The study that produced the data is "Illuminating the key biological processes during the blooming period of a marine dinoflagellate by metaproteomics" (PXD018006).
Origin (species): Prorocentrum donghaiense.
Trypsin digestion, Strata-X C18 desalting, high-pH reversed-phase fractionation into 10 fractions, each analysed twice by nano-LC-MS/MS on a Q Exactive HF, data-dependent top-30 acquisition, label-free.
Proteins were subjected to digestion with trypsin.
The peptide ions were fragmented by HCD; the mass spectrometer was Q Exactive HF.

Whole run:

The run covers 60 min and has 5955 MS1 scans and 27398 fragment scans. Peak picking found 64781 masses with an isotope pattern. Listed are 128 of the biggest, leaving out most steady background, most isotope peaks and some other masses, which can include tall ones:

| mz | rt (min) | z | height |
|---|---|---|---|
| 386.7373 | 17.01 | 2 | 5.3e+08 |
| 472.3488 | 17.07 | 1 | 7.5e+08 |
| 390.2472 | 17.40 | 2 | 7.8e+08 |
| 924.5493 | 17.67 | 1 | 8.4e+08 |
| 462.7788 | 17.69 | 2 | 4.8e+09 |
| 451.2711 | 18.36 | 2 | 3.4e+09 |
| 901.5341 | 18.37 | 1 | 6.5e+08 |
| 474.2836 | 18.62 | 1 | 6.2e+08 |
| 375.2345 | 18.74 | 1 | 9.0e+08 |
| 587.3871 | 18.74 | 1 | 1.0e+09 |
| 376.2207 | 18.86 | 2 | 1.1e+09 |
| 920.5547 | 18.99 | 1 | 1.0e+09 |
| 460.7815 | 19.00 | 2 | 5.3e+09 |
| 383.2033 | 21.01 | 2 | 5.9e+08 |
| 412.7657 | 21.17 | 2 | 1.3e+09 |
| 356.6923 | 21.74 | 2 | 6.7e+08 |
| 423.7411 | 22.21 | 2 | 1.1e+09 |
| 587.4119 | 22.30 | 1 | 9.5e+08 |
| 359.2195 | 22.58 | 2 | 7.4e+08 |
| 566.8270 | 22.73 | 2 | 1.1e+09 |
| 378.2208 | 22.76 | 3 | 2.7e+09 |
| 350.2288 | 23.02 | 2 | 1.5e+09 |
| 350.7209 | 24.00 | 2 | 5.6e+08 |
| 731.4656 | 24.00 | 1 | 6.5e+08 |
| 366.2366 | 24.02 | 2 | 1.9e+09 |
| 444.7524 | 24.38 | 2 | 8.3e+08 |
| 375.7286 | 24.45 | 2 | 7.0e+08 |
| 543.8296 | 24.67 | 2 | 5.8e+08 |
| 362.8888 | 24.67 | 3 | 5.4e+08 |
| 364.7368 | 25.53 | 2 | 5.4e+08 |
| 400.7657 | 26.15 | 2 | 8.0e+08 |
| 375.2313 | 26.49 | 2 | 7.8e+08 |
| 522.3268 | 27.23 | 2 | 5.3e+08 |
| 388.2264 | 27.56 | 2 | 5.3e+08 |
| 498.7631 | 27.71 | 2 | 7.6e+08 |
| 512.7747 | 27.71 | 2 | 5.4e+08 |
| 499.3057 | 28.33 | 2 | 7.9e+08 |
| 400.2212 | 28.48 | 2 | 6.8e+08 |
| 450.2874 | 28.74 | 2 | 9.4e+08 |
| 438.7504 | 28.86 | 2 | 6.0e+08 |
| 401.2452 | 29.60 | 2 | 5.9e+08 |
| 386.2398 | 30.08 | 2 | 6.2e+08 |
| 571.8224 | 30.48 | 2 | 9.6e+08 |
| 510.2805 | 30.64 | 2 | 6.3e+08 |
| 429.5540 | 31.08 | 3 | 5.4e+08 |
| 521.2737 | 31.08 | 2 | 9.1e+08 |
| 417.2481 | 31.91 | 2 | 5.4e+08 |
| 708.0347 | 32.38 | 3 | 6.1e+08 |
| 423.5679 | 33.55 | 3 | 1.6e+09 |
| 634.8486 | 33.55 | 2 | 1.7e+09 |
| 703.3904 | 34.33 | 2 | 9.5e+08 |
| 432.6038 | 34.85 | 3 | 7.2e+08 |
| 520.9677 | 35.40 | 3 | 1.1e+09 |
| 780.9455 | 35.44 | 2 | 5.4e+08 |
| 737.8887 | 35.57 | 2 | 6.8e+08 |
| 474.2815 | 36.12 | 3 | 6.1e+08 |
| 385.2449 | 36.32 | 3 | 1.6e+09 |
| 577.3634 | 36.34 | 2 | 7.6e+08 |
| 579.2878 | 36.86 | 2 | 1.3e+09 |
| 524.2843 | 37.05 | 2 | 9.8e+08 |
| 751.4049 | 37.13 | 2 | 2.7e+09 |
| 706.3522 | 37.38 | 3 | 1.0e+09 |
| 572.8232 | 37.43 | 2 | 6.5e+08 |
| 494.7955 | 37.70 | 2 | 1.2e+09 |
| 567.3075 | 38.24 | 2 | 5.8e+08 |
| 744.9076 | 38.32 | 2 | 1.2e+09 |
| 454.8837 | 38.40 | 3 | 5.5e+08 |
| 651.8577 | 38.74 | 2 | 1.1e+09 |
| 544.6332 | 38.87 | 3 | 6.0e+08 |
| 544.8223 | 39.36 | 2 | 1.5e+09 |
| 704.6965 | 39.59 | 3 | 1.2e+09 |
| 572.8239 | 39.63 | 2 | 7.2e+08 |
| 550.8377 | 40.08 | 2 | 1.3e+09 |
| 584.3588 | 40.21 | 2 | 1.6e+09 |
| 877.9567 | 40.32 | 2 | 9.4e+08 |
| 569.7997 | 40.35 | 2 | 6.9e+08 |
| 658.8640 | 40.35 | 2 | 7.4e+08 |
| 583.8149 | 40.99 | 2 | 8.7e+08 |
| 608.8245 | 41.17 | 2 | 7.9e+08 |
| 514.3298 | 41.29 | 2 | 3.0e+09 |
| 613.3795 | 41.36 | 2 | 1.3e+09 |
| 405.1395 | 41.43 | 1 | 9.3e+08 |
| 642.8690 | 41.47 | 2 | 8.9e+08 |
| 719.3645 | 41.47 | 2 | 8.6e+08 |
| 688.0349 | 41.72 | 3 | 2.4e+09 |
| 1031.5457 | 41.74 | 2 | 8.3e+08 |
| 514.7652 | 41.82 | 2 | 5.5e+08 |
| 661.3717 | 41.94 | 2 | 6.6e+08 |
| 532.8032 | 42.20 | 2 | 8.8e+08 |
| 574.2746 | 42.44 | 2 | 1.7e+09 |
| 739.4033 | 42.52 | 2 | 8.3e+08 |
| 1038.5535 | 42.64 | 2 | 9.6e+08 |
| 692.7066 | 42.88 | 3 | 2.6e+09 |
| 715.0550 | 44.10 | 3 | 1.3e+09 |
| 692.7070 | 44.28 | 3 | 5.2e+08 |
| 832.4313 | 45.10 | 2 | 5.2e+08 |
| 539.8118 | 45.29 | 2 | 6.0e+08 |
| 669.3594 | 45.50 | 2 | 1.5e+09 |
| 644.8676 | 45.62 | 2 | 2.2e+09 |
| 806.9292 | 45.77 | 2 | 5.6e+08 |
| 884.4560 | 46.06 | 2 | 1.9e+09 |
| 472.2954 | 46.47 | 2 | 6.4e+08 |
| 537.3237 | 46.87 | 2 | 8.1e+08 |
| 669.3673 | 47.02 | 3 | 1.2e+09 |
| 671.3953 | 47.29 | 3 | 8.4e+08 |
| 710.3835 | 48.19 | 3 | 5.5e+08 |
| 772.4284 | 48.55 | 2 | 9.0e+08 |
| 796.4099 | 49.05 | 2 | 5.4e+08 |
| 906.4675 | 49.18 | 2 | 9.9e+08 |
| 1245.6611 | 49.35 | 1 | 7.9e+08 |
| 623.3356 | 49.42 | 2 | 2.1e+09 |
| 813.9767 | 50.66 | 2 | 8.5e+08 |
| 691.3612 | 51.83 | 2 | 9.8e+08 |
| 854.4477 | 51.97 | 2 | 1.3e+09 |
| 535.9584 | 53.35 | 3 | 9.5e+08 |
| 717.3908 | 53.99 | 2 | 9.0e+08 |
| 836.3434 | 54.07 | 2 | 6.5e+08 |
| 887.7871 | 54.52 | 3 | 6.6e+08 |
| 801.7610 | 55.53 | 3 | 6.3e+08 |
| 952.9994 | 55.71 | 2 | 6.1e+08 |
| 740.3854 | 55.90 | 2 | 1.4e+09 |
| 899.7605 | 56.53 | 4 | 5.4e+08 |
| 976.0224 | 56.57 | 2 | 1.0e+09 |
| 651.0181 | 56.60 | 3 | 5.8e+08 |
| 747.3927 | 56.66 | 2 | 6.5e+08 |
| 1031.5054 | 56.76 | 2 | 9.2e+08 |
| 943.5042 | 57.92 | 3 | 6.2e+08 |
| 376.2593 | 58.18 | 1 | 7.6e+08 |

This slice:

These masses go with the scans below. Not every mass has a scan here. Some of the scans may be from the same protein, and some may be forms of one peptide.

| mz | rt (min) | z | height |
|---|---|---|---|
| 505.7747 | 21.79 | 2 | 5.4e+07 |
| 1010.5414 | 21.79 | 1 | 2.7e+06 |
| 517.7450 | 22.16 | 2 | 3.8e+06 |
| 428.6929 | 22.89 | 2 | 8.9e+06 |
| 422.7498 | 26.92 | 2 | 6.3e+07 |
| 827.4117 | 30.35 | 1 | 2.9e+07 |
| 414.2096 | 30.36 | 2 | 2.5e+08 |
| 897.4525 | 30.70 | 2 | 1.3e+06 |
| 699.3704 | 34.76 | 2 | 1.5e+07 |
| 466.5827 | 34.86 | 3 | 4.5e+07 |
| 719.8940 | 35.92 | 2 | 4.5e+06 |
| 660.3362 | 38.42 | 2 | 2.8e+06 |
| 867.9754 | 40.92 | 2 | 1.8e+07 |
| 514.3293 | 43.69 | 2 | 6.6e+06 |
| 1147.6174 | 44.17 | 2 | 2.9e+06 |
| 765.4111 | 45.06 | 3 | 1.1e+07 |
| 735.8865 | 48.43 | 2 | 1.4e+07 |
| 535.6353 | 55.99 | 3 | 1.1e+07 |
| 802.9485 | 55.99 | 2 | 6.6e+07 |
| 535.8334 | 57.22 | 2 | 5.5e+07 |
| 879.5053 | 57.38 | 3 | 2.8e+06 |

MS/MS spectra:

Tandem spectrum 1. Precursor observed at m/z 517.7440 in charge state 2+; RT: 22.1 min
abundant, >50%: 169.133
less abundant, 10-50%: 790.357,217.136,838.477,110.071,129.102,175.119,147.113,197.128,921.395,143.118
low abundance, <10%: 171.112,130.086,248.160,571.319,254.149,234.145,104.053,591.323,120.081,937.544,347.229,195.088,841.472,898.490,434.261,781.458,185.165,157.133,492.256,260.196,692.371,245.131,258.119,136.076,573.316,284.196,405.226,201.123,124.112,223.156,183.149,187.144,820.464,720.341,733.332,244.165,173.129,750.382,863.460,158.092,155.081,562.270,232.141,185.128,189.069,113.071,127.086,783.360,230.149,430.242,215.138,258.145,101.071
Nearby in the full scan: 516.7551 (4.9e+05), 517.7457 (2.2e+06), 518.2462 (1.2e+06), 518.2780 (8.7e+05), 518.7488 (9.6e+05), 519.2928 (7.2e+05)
Best candidate: IMGGNSNWR (0.80); LMDIEEER (0.15)
The fragments do not clearly separate these candidates.
Assigned peaks, assuming the first: y1 175.119; y4 562.270; y6 733.332; y7 790.357; y8 921.395; b2 245.131; y1-NH3 158.092; a2 217.136; immonium M 104.053

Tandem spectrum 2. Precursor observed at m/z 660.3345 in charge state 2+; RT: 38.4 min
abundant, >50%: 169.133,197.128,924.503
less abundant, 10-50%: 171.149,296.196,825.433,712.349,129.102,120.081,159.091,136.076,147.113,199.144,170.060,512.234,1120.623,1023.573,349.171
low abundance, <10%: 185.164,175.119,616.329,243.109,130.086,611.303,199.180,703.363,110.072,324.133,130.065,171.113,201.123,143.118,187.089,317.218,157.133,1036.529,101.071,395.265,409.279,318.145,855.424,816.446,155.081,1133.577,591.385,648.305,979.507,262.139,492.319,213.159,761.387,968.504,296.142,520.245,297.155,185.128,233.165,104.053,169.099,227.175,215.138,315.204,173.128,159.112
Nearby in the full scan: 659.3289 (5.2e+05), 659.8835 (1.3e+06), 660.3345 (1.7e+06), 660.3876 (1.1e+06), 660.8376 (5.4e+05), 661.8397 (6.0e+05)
Best candidate: WPGYLSPSDGIK (0.90)
Assigned peaks: y1 147.113; y3 317.218; y6 616.329; y7 703.363; y8 816.446; y9 979.507; y10 1036.529; y11 1133.577; y1-H2O 129.102; y1-NH3 130.086; immonium Y 136.076; immonium W 159.091

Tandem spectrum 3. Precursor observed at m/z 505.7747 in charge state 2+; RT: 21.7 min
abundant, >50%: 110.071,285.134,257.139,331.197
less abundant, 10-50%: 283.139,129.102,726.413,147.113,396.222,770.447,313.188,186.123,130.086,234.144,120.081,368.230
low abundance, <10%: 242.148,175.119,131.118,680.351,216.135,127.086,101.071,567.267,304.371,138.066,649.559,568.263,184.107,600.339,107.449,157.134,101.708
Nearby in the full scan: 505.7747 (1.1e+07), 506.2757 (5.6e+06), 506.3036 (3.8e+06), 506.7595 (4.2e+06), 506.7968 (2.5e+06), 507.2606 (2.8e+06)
Best candidate: HFPNALPSK (0.99)
Assigned peaks: y1 147.113; y2 234.144; y3 331.197; y7 726.413; b2 285.134; b5 567.267; b6 680.351; y1-H2O 129.102; y1-NH3 130.086; y2-H2O 216.135; y3-H2O 313.188; a2 257.139; int. PNA 283.139; int. PNAL 396.222; immonium H 110.071; immonium F 120.081

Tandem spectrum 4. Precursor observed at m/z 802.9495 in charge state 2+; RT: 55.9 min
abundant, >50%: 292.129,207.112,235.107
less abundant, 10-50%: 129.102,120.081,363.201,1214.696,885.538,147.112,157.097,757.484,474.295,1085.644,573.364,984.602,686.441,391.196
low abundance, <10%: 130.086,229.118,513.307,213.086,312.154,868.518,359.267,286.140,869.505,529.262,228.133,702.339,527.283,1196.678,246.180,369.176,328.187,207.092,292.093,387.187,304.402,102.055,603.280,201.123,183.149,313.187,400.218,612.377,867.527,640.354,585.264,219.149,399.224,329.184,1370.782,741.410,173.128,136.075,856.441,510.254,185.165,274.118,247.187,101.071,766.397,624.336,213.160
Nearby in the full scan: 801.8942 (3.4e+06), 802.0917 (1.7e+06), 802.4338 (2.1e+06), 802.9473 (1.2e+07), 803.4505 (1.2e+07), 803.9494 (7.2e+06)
Best candidate: unidentified

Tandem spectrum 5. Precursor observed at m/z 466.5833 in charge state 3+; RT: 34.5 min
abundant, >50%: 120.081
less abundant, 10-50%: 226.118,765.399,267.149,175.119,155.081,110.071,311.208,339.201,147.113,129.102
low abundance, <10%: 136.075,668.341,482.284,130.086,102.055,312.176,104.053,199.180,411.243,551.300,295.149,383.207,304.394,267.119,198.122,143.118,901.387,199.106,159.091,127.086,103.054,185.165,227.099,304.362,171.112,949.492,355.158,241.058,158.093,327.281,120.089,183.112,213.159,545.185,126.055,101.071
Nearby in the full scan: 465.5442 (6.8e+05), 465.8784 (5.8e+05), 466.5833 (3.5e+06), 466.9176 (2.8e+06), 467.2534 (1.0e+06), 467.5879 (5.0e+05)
Best candidate: FFPGALPGEAVHR (0.99)
Assigned peaks: y1 175.119; y2 312.176; y3 411.243; y4 482.284; y6 668.341; y7 765.399; y7^2 383.207; b2 295.149; y1-NH3 158.093; a2 267.149; int. PG-CO 127.086; int. AV-CO 143.118; int. PG 155.081; int. AV 171.112; int. PGA 226.118; int. PGAL 339.201; int. PGEA 355.158; immonium E 102.055; immonium H 110.071; immonium F 120.081

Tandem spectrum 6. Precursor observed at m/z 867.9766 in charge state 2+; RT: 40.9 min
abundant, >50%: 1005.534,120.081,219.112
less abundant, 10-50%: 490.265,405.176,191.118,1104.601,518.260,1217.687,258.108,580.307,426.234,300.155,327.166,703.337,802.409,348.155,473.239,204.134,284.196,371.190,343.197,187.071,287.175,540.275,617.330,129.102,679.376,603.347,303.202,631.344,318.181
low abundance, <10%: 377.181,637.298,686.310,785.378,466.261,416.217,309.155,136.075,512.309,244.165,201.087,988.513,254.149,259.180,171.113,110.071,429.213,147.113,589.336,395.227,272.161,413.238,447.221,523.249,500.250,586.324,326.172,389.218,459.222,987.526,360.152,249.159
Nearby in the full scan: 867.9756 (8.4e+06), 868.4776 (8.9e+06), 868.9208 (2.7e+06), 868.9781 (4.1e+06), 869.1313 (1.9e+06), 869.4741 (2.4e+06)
Best candidate: FAEGIIVPTQVNYVGK (0.99)
Assigned peaks: y1 147.113; y2 204.134; y3 303.202; y4 466.261; y5 580.307; y6 679.376; y9 1005.534; y10 1104.601; y11 1217.687; b2 219.112; b3 348.155; b4 405.176; b5 518.260; b6 631.344; y1-H2O 129.102; y9-H2O 987.526; y9-NH3 988.513; b5-H2O 500.250; a2 191.118; a4 377.181; a5 490.265; a6 603.347; int. GI 171.113; int. EG 187.071; int. AE 201.087; int. AEG 258.108; int. GII 284.196; int. EGI 300.155; int. PTQ-H2O 309.155; int. PTQ 327.166; int. AEGI 371.190; int. EGII 413.238; int. VPTQ 426.234; int. PTQVN 540.275; int. PTQVNY 703.337; immonium F 120.081; immonium Y 136.075

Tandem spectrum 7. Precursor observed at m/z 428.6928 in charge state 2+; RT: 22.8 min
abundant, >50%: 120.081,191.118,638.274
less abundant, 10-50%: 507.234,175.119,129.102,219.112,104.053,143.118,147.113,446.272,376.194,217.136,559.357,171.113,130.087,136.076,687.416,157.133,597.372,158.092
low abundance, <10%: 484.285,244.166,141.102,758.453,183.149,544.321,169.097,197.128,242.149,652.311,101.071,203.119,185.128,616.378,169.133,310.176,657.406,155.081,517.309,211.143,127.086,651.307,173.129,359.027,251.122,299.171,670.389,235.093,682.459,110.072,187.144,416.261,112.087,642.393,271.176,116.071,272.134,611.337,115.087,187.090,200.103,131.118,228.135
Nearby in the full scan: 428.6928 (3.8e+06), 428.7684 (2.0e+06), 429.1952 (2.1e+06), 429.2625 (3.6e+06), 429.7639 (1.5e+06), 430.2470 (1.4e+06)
Best candidate: AFMMSNR (0.95)
Assigned peaks: y1 175.119; y3 376.194; y4 507.234; y5 638.274; b2 219.112; y1-NH3 158.092; y2-NH3 272.134; a2 191.118; immonium M 104.053; immonium R-NH3 112.087; immonium F 120.081

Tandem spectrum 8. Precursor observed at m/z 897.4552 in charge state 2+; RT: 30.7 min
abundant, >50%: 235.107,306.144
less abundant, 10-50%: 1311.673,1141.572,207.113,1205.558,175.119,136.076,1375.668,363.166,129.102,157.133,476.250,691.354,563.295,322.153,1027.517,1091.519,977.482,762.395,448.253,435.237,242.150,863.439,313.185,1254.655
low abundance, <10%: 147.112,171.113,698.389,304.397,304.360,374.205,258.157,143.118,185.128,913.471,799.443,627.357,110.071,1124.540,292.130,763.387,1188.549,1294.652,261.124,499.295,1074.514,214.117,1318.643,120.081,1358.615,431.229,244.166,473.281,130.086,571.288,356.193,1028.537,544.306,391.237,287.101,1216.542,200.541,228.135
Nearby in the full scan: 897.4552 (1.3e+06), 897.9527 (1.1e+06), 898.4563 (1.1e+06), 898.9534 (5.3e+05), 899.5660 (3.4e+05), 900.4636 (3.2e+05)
Best candidate: AYAIGINNNTAQQIM(ox)R (0.99)
Assigned peaks: y1 175.119; y2 322.153; y3 435.237; y4 563.295; y5 691.354; y6 762.395; y7 863.439; y8 977.482; y9 1091.519; y10 1205.558; y11 1318.643; y12 1375.668; b2 235.107; b3 306.144; b5 476.250; y2-CH4SO 258.157; y4-CH4SO 499.295; y5-CH4SO 627.357; y6-CH4SO 698.389; y7-CH4SO 799.443; y10-CH4SO 1141.572; y10-NH3 1188.549; y11-CH4SO 1254.655; y12-CH4SO 1311.673; a2 207.113; a5 448.253; int. IG-CO 143.118; int. AI-CO 157.133; int. IG 171.113; int. AI 185.128; int. IN 228.135; int. QI 242.150; int. IM(ox) 261.124; immonium Y 136.076

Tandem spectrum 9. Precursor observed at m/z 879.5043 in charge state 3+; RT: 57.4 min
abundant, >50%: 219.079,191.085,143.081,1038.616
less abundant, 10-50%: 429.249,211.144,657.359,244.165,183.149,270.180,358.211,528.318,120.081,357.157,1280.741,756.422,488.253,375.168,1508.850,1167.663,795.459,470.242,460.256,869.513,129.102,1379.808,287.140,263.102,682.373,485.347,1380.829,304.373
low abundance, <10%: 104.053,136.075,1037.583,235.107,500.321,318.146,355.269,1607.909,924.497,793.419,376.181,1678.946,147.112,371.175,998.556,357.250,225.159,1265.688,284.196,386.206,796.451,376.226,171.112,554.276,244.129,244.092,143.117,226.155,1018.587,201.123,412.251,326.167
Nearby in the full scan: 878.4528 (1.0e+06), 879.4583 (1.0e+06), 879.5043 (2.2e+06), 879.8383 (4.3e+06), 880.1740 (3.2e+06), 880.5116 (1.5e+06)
Best candidate: SMVGLIPLFAVEVLEPEVLDKLPK (0.99)
Assigned peaks: y1 147.112; y2 244.165; y3 357.250; y4 485.347; y9 1038.616; y10 1167.663; y11 1280.741; y12 1379.808; y13 1508.850; y14 1607.909; y15 1678.946; y18^2 1018.587; b2 219.079; b3 318.146; b4 375.168; b5 488.253; y1-H2O 129.102; y2-H2O 226.155; y14-H2O^2 795.459; b4-H2O 357.157; b5-H2O 470.242; a2 191.085; a5 460.256; int. GL-CO 143.117; int. GL 171.112; int. IP-CO 183.149; int. IP 211.144; int. DK 244.129; int. VGL 270.180; int. GLI 284.196; int. PEV 326.167; int. PLF 358.211; int. PLFA 429.249; int. PLFAV 528.318; int. PEVLD 554.276; int. PLFAVE 657.359; int. PEVLDK 682.373; immonium M 104.053; immonium F 120.081

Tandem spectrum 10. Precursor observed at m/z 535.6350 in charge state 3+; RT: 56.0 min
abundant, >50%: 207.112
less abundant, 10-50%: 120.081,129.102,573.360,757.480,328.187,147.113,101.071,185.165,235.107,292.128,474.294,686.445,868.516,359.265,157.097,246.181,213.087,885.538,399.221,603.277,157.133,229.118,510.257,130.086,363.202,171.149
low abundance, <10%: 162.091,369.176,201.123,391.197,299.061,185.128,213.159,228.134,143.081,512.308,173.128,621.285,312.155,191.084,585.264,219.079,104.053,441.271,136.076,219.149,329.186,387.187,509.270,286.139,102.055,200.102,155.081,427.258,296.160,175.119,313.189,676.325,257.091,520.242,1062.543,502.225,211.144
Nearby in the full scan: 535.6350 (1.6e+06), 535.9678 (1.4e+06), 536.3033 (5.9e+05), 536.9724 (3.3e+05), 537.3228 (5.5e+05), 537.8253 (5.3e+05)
Best candidate: none found

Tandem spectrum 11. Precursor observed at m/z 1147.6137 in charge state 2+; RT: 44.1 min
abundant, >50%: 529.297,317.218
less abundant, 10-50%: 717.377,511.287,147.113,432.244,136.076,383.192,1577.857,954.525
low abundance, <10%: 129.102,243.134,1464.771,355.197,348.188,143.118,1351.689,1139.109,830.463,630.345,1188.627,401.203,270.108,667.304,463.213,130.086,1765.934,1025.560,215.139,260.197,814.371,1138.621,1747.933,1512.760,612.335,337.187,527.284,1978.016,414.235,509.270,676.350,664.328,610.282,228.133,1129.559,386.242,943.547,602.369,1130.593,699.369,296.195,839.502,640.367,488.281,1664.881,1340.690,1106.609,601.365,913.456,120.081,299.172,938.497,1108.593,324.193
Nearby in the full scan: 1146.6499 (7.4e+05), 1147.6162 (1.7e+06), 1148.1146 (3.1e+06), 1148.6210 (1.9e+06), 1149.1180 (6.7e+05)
Best candidate: ELVQGLK(me)GDAYYLISTPDGIK (0.90)
Assigned peaks: y1 147.113; y2 260.197; y3 317.218; y4 432.244; y5 529.297; y6 630.345; y7 717.377; y8 830.463; y9 943.547; y10 1106.609; y14 1512.760; b2 243.134; b5 527.284; b6 640.367; b8 839.502; b9 954.525; b10 1025.560; b11 1188.627; b12 1351.689; b12^2 676.350; b13 1464.771; b14 1577.857; b15 1664.881; b16 1765.934; b18 1978.016; y1-H2O 129.102; y1-NH3 130.086; y4-H2O 414.235; y5-H2O 511.287; y6-H2O 612.335; y7-H2O 699.369; b3-H2O 324.193; b5-H2O 509.270; b16-H2O 1747.933; a2 215.139; prec-H2O^2 1138.621; prec-NH3^2 1139.109; int. VQ 228.133; int. PDG 270.108; int. QGL 299.172; int. PDGI 383.192; immonium Y 136.076

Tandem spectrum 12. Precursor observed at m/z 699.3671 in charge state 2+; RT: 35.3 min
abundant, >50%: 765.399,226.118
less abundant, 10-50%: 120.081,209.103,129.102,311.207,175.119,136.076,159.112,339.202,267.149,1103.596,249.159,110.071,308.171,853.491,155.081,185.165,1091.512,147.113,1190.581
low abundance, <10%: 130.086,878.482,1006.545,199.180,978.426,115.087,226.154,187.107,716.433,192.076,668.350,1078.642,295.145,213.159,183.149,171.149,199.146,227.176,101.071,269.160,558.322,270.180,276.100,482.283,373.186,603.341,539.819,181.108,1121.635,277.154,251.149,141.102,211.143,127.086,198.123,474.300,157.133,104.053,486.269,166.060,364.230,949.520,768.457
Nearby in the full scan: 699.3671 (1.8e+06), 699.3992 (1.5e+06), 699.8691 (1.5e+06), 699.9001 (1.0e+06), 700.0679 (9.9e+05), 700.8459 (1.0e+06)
The same neutral mass as scan 5, at another charge. Shared peaks include that scan's b2, y1, y4, y6 and y7.
Best candidate: FFPGALPGEAVHR (0.99)
Assigned peaks: y1 175.119; y4 482.283; y6 668.350; y7 765.399; y8 878.482; y9 949.520; y10 1006.545; y11 1103.596; b2 295.145; a2 267.149; int. PGA 226.118; int. AVH 308.171; int. PGAL 339.202; int. FPGA 373.186; immonium H 110.071; immonium F 120.081

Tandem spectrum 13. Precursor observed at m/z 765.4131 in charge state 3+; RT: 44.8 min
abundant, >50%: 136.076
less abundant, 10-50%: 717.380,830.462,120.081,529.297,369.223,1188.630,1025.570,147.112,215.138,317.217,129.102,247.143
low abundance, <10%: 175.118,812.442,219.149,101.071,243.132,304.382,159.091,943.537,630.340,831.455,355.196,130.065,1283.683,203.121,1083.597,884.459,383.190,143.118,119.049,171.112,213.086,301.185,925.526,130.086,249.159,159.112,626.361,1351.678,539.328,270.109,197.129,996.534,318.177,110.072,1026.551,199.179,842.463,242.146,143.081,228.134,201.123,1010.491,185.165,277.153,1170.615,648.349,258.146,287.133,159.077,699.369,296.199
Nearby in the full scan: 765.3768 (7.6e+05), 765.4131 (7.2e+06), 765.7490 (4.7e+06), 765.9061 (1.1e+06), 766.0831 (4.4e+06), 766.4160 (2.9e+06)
Same neutral mass as scan 11, in a different charge state. A modification may sit on another residue here, which would move the fragments between the two sites. Recurring here: scan 11's b12, y1, y3, y5, y6, y7, y8 and y9.
Best candidate: ELVQGLKGD(me)AYYLISTPDGIK (0.55); ELVQGLK(me)GDAYYLISTPDGIK (0.30)
The fragments leave the site open.
Assigned peaks, assuming the first: y1 147.112; y3 317.217; y3^2 159.112; y5 529.297; y6 630.340; y7 717.380; y8 830.462; y9 943.537; y19^2 1026.551; b2 243.132; b10 1025.570; b11 1188.630; b12 1351.678; y1-H2O 129.102; y1-NH3 130.086; y7-H2O 699.369; y8-H2O 812.442; y9-H2O 925.526; b11-H2O 1170.615; a2 215.138; int. GL-CO 143.118; int. GL 171.112; int. IS 201.123; int. PD 213.086; int. VQ 228.134; int. YL-CO 249.159; int. PDG 270.109; int. YL 277.153; int. PDGI 383.190; immonium Q 101.071; immonium Y 136.076

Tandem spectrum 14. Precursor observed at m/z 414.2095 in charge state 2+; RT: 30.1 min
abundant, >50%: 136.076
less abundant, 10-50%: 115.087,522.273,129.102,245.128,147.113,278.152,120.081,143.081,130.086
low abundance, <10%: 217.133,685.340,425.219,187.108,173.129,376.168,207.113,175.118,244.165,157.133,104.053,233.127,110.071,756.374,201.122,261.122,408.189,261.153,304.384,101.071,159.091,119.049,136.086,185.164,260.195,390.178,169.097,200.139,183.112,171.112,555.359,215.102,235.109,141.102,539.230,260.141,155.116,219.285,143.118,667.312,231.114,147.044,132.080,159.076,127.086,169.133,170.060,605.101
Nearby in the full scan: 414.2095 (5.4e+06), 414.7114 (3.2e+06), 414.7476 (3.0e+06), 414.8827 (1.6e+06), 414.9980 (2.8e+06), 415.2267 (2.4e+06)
Best candidate: AAYPFMK (0.99)
Assigned peaks: y1 147.113; y2 278.152; y3 425.219; y4 522.273; y5 685.340; y6 756.374; b2 143.081; y1-H2O 129.102; y1-NH3 130.086; y2-H2O 260.141; a2 115.087; int. AY-CO 207.113; int. PF-CO 217.133; int. YP-CO 233.127; int. AY 235.109; int. PF 245.128; int. YP 261.122; int. PFM 376.168; int. YPF 408.189; int. YPFM 539.230; immonium M 104.053; immonium F 120.081; immonium Y 136.076

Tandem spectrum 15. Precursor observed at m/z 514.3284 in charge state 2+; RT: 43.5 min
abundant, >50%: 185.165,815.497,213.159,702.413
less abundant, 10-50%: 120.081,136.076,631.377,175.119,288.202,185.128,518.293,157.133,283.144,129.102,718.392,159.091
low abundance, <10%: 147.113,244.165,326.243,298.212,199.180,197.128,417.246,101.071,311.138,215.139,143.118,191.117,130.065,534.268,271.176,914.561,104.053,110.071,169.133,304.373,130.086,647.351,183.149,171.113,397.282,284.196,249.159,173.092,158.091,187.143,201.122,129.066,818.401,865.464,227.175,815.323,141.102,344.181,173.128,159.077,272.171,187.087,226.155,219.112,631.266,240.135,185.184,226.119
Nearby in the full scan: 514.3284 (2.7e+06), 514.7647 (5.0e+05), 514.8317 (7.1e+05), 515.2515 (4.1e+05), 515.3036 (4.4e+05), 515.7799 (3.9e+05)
Best candidate: LVIALTEIR (0.99)
Assigned peaks: y1 175.119; y2 288.202; y3 417.246; y4 518.293; y5 631.377; y6 702.413; y7 815.497; y8 914.561; b2 213.159; b3 326.243; b4 397.282; y1-NH3 158.091; y2-NH3 271.176; a2 185.165; int. IA-CO 157.133; int. IA 185.128; int. LT-CO 187.143; int. LT-H2O 197.128; int. LT 215.139; int. VIA 284.196; int. IAL 298.212; int. LTE 344.181

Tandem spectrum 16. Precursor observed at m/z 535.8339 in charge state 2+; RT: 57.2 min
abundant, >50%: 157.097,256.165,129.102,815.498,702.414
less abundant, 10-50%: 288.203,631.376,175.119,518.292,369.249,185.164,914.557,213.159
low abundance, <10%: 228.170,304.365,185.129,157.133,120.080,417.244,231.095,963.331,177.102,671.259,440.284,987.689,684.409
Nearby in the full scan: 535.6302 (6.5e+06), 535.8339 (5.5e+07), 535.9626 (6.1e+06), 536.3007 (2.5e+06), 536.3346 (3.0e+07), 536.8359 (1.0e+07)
Relative to scan 15, this peptide measures about 43.01 Da heavier. Shared peaks include that scan's y1, y2, y3, y4, y5, y6, y7 and y8. Shifted by that mass: scan 15's b2 to 256.165, b3 to 369.249, b4 to 440.284.
Best candidate: (carb)-LVIALTEIR (0.90)
Assigned peaks: y1 175.119; y2 288.203; y3 417.244; y4 518.292; y5 631.376; y6 702.414; y7 815.498; y8 914.557; b1 157.097; b2 256.165; b3 369.249; b4 440.284; y6-H2O 684.409; a1 129.102; a2 228.170; int. IA-CO 157.133; int. IA 185.129; int. VI-CO 185.164; int. VI 213.159; int. TE 231.095

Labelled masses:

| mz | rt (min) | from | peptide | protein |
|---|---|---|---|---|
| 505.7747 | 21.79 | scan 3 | HFPNALPSK | Limiting CO2-inducible protein B/C beta carbonyic anhydrase domain-containing protein (A0ABN9S248) |
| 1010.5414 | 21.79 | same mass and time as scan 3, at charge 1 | HFPNALPSK | Limiting CO2-inducible protein B/C beta carbonyic anhydrase domain-containing protein (A0ABN9S248) |
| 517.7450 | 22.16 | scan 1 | IMGGNSNWR (uncertain) | Glucosidase (A0ABN9U2J4), if the peptide is right |
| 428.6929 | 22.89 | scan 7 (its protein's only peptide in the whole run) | AFMMSNR | Uncharacterized protein (A0ABN9Y719) (rests on one peptide) |
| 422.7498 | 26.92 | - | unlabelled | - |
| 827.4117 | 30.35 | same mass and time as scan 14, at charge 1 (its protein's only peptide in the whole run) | AAYPFMK | Chloroplast soluble peridinin-chlorophyll a-binding protein (A0ABN9RW84) (rests on one peptide) |
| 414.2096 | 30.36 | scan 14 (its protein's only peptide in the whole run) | AAYPFMK | Chloroplast soluble peridinin-chlorophyll a-binding protein (A0ABN9RW84) (rests on one peptide) |
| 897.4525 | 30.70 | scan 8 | AYAIGINNNTAQQIM(ox)R | Proteasome subunit alpha type (A0ABN9VFG5) |
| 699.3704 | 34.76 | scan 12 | FFPGALPGEAVHR | Limiting CO2-inducible protein B/C beta carbonyic anhydrase domain-containing protein (A0ABN9S248) |
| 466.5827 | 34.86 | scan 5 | FFPGALPGEAVHR | Limiting CO2-inducible protein B/C beta carbonyic anhydrase domain-containing protein (A0ABN9S248) |
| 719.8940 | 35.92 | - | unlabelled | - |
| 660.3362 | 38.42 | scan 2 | WPGYLSPSDGIK | Uncharacterized protein (A0ABN9XSB6) |
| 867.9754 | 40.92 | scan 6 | FAEGIIVPTQVNYVGK | Peptidase M16C associated domain-containing protein (A0ABN9UWP6) |
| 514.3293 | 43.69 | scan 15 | LVIALTEIR | Uncharacterized protein (A0ABN9XSB6) |
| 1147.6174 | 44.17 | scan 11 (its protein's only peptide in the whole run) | ELVQGLK(me)GDAYYLISTPDGIK | plastoquinol--plastocyanin reductase (A0ABN9W3R8) (rests on one peptide) |
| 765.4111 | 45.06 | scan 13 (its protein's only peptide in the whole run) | ELVQGLKGD(me)AYYLISTPDGIK (site uncertain) | plastoquinol--plastocyanin reductase (A0ABN9W3R8) (rests on one peptide) |
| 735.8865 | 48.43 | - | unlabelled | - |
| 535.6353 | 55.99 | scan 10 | unlabelled | - |
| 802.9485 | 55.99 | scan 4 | unlabelled | - |
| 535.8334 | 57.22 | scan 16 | (carb)-LVIALTEIR | Uncharacterized protein (A0ABN9XSB6) |
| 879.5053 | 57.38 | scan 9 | SMVGLIPLFAVEVLEPEVLDKLPK | Glucosidase (A0ABN9U2J4) |

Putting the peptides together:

- Scans 2, 15 and 16: 2 peptides of Uncharacterized protein (PCOR1329_LOCUS78435, A0ABN9XSB6, Prorocentrum cordatum). These scans cover residues 99-110 and 159-167 of its 506 residues.
- Scans 3, 5 and 12: 2 peptides of Limiting CO2-inducible protein B/C beta carbonyic anhydrase domain-containing protein (PCOR1329_LOCUS24198, A0ABN9S248, Prorocentrum cordatum). These scans cover residues 49-57 and 329-341 of its 567 residues.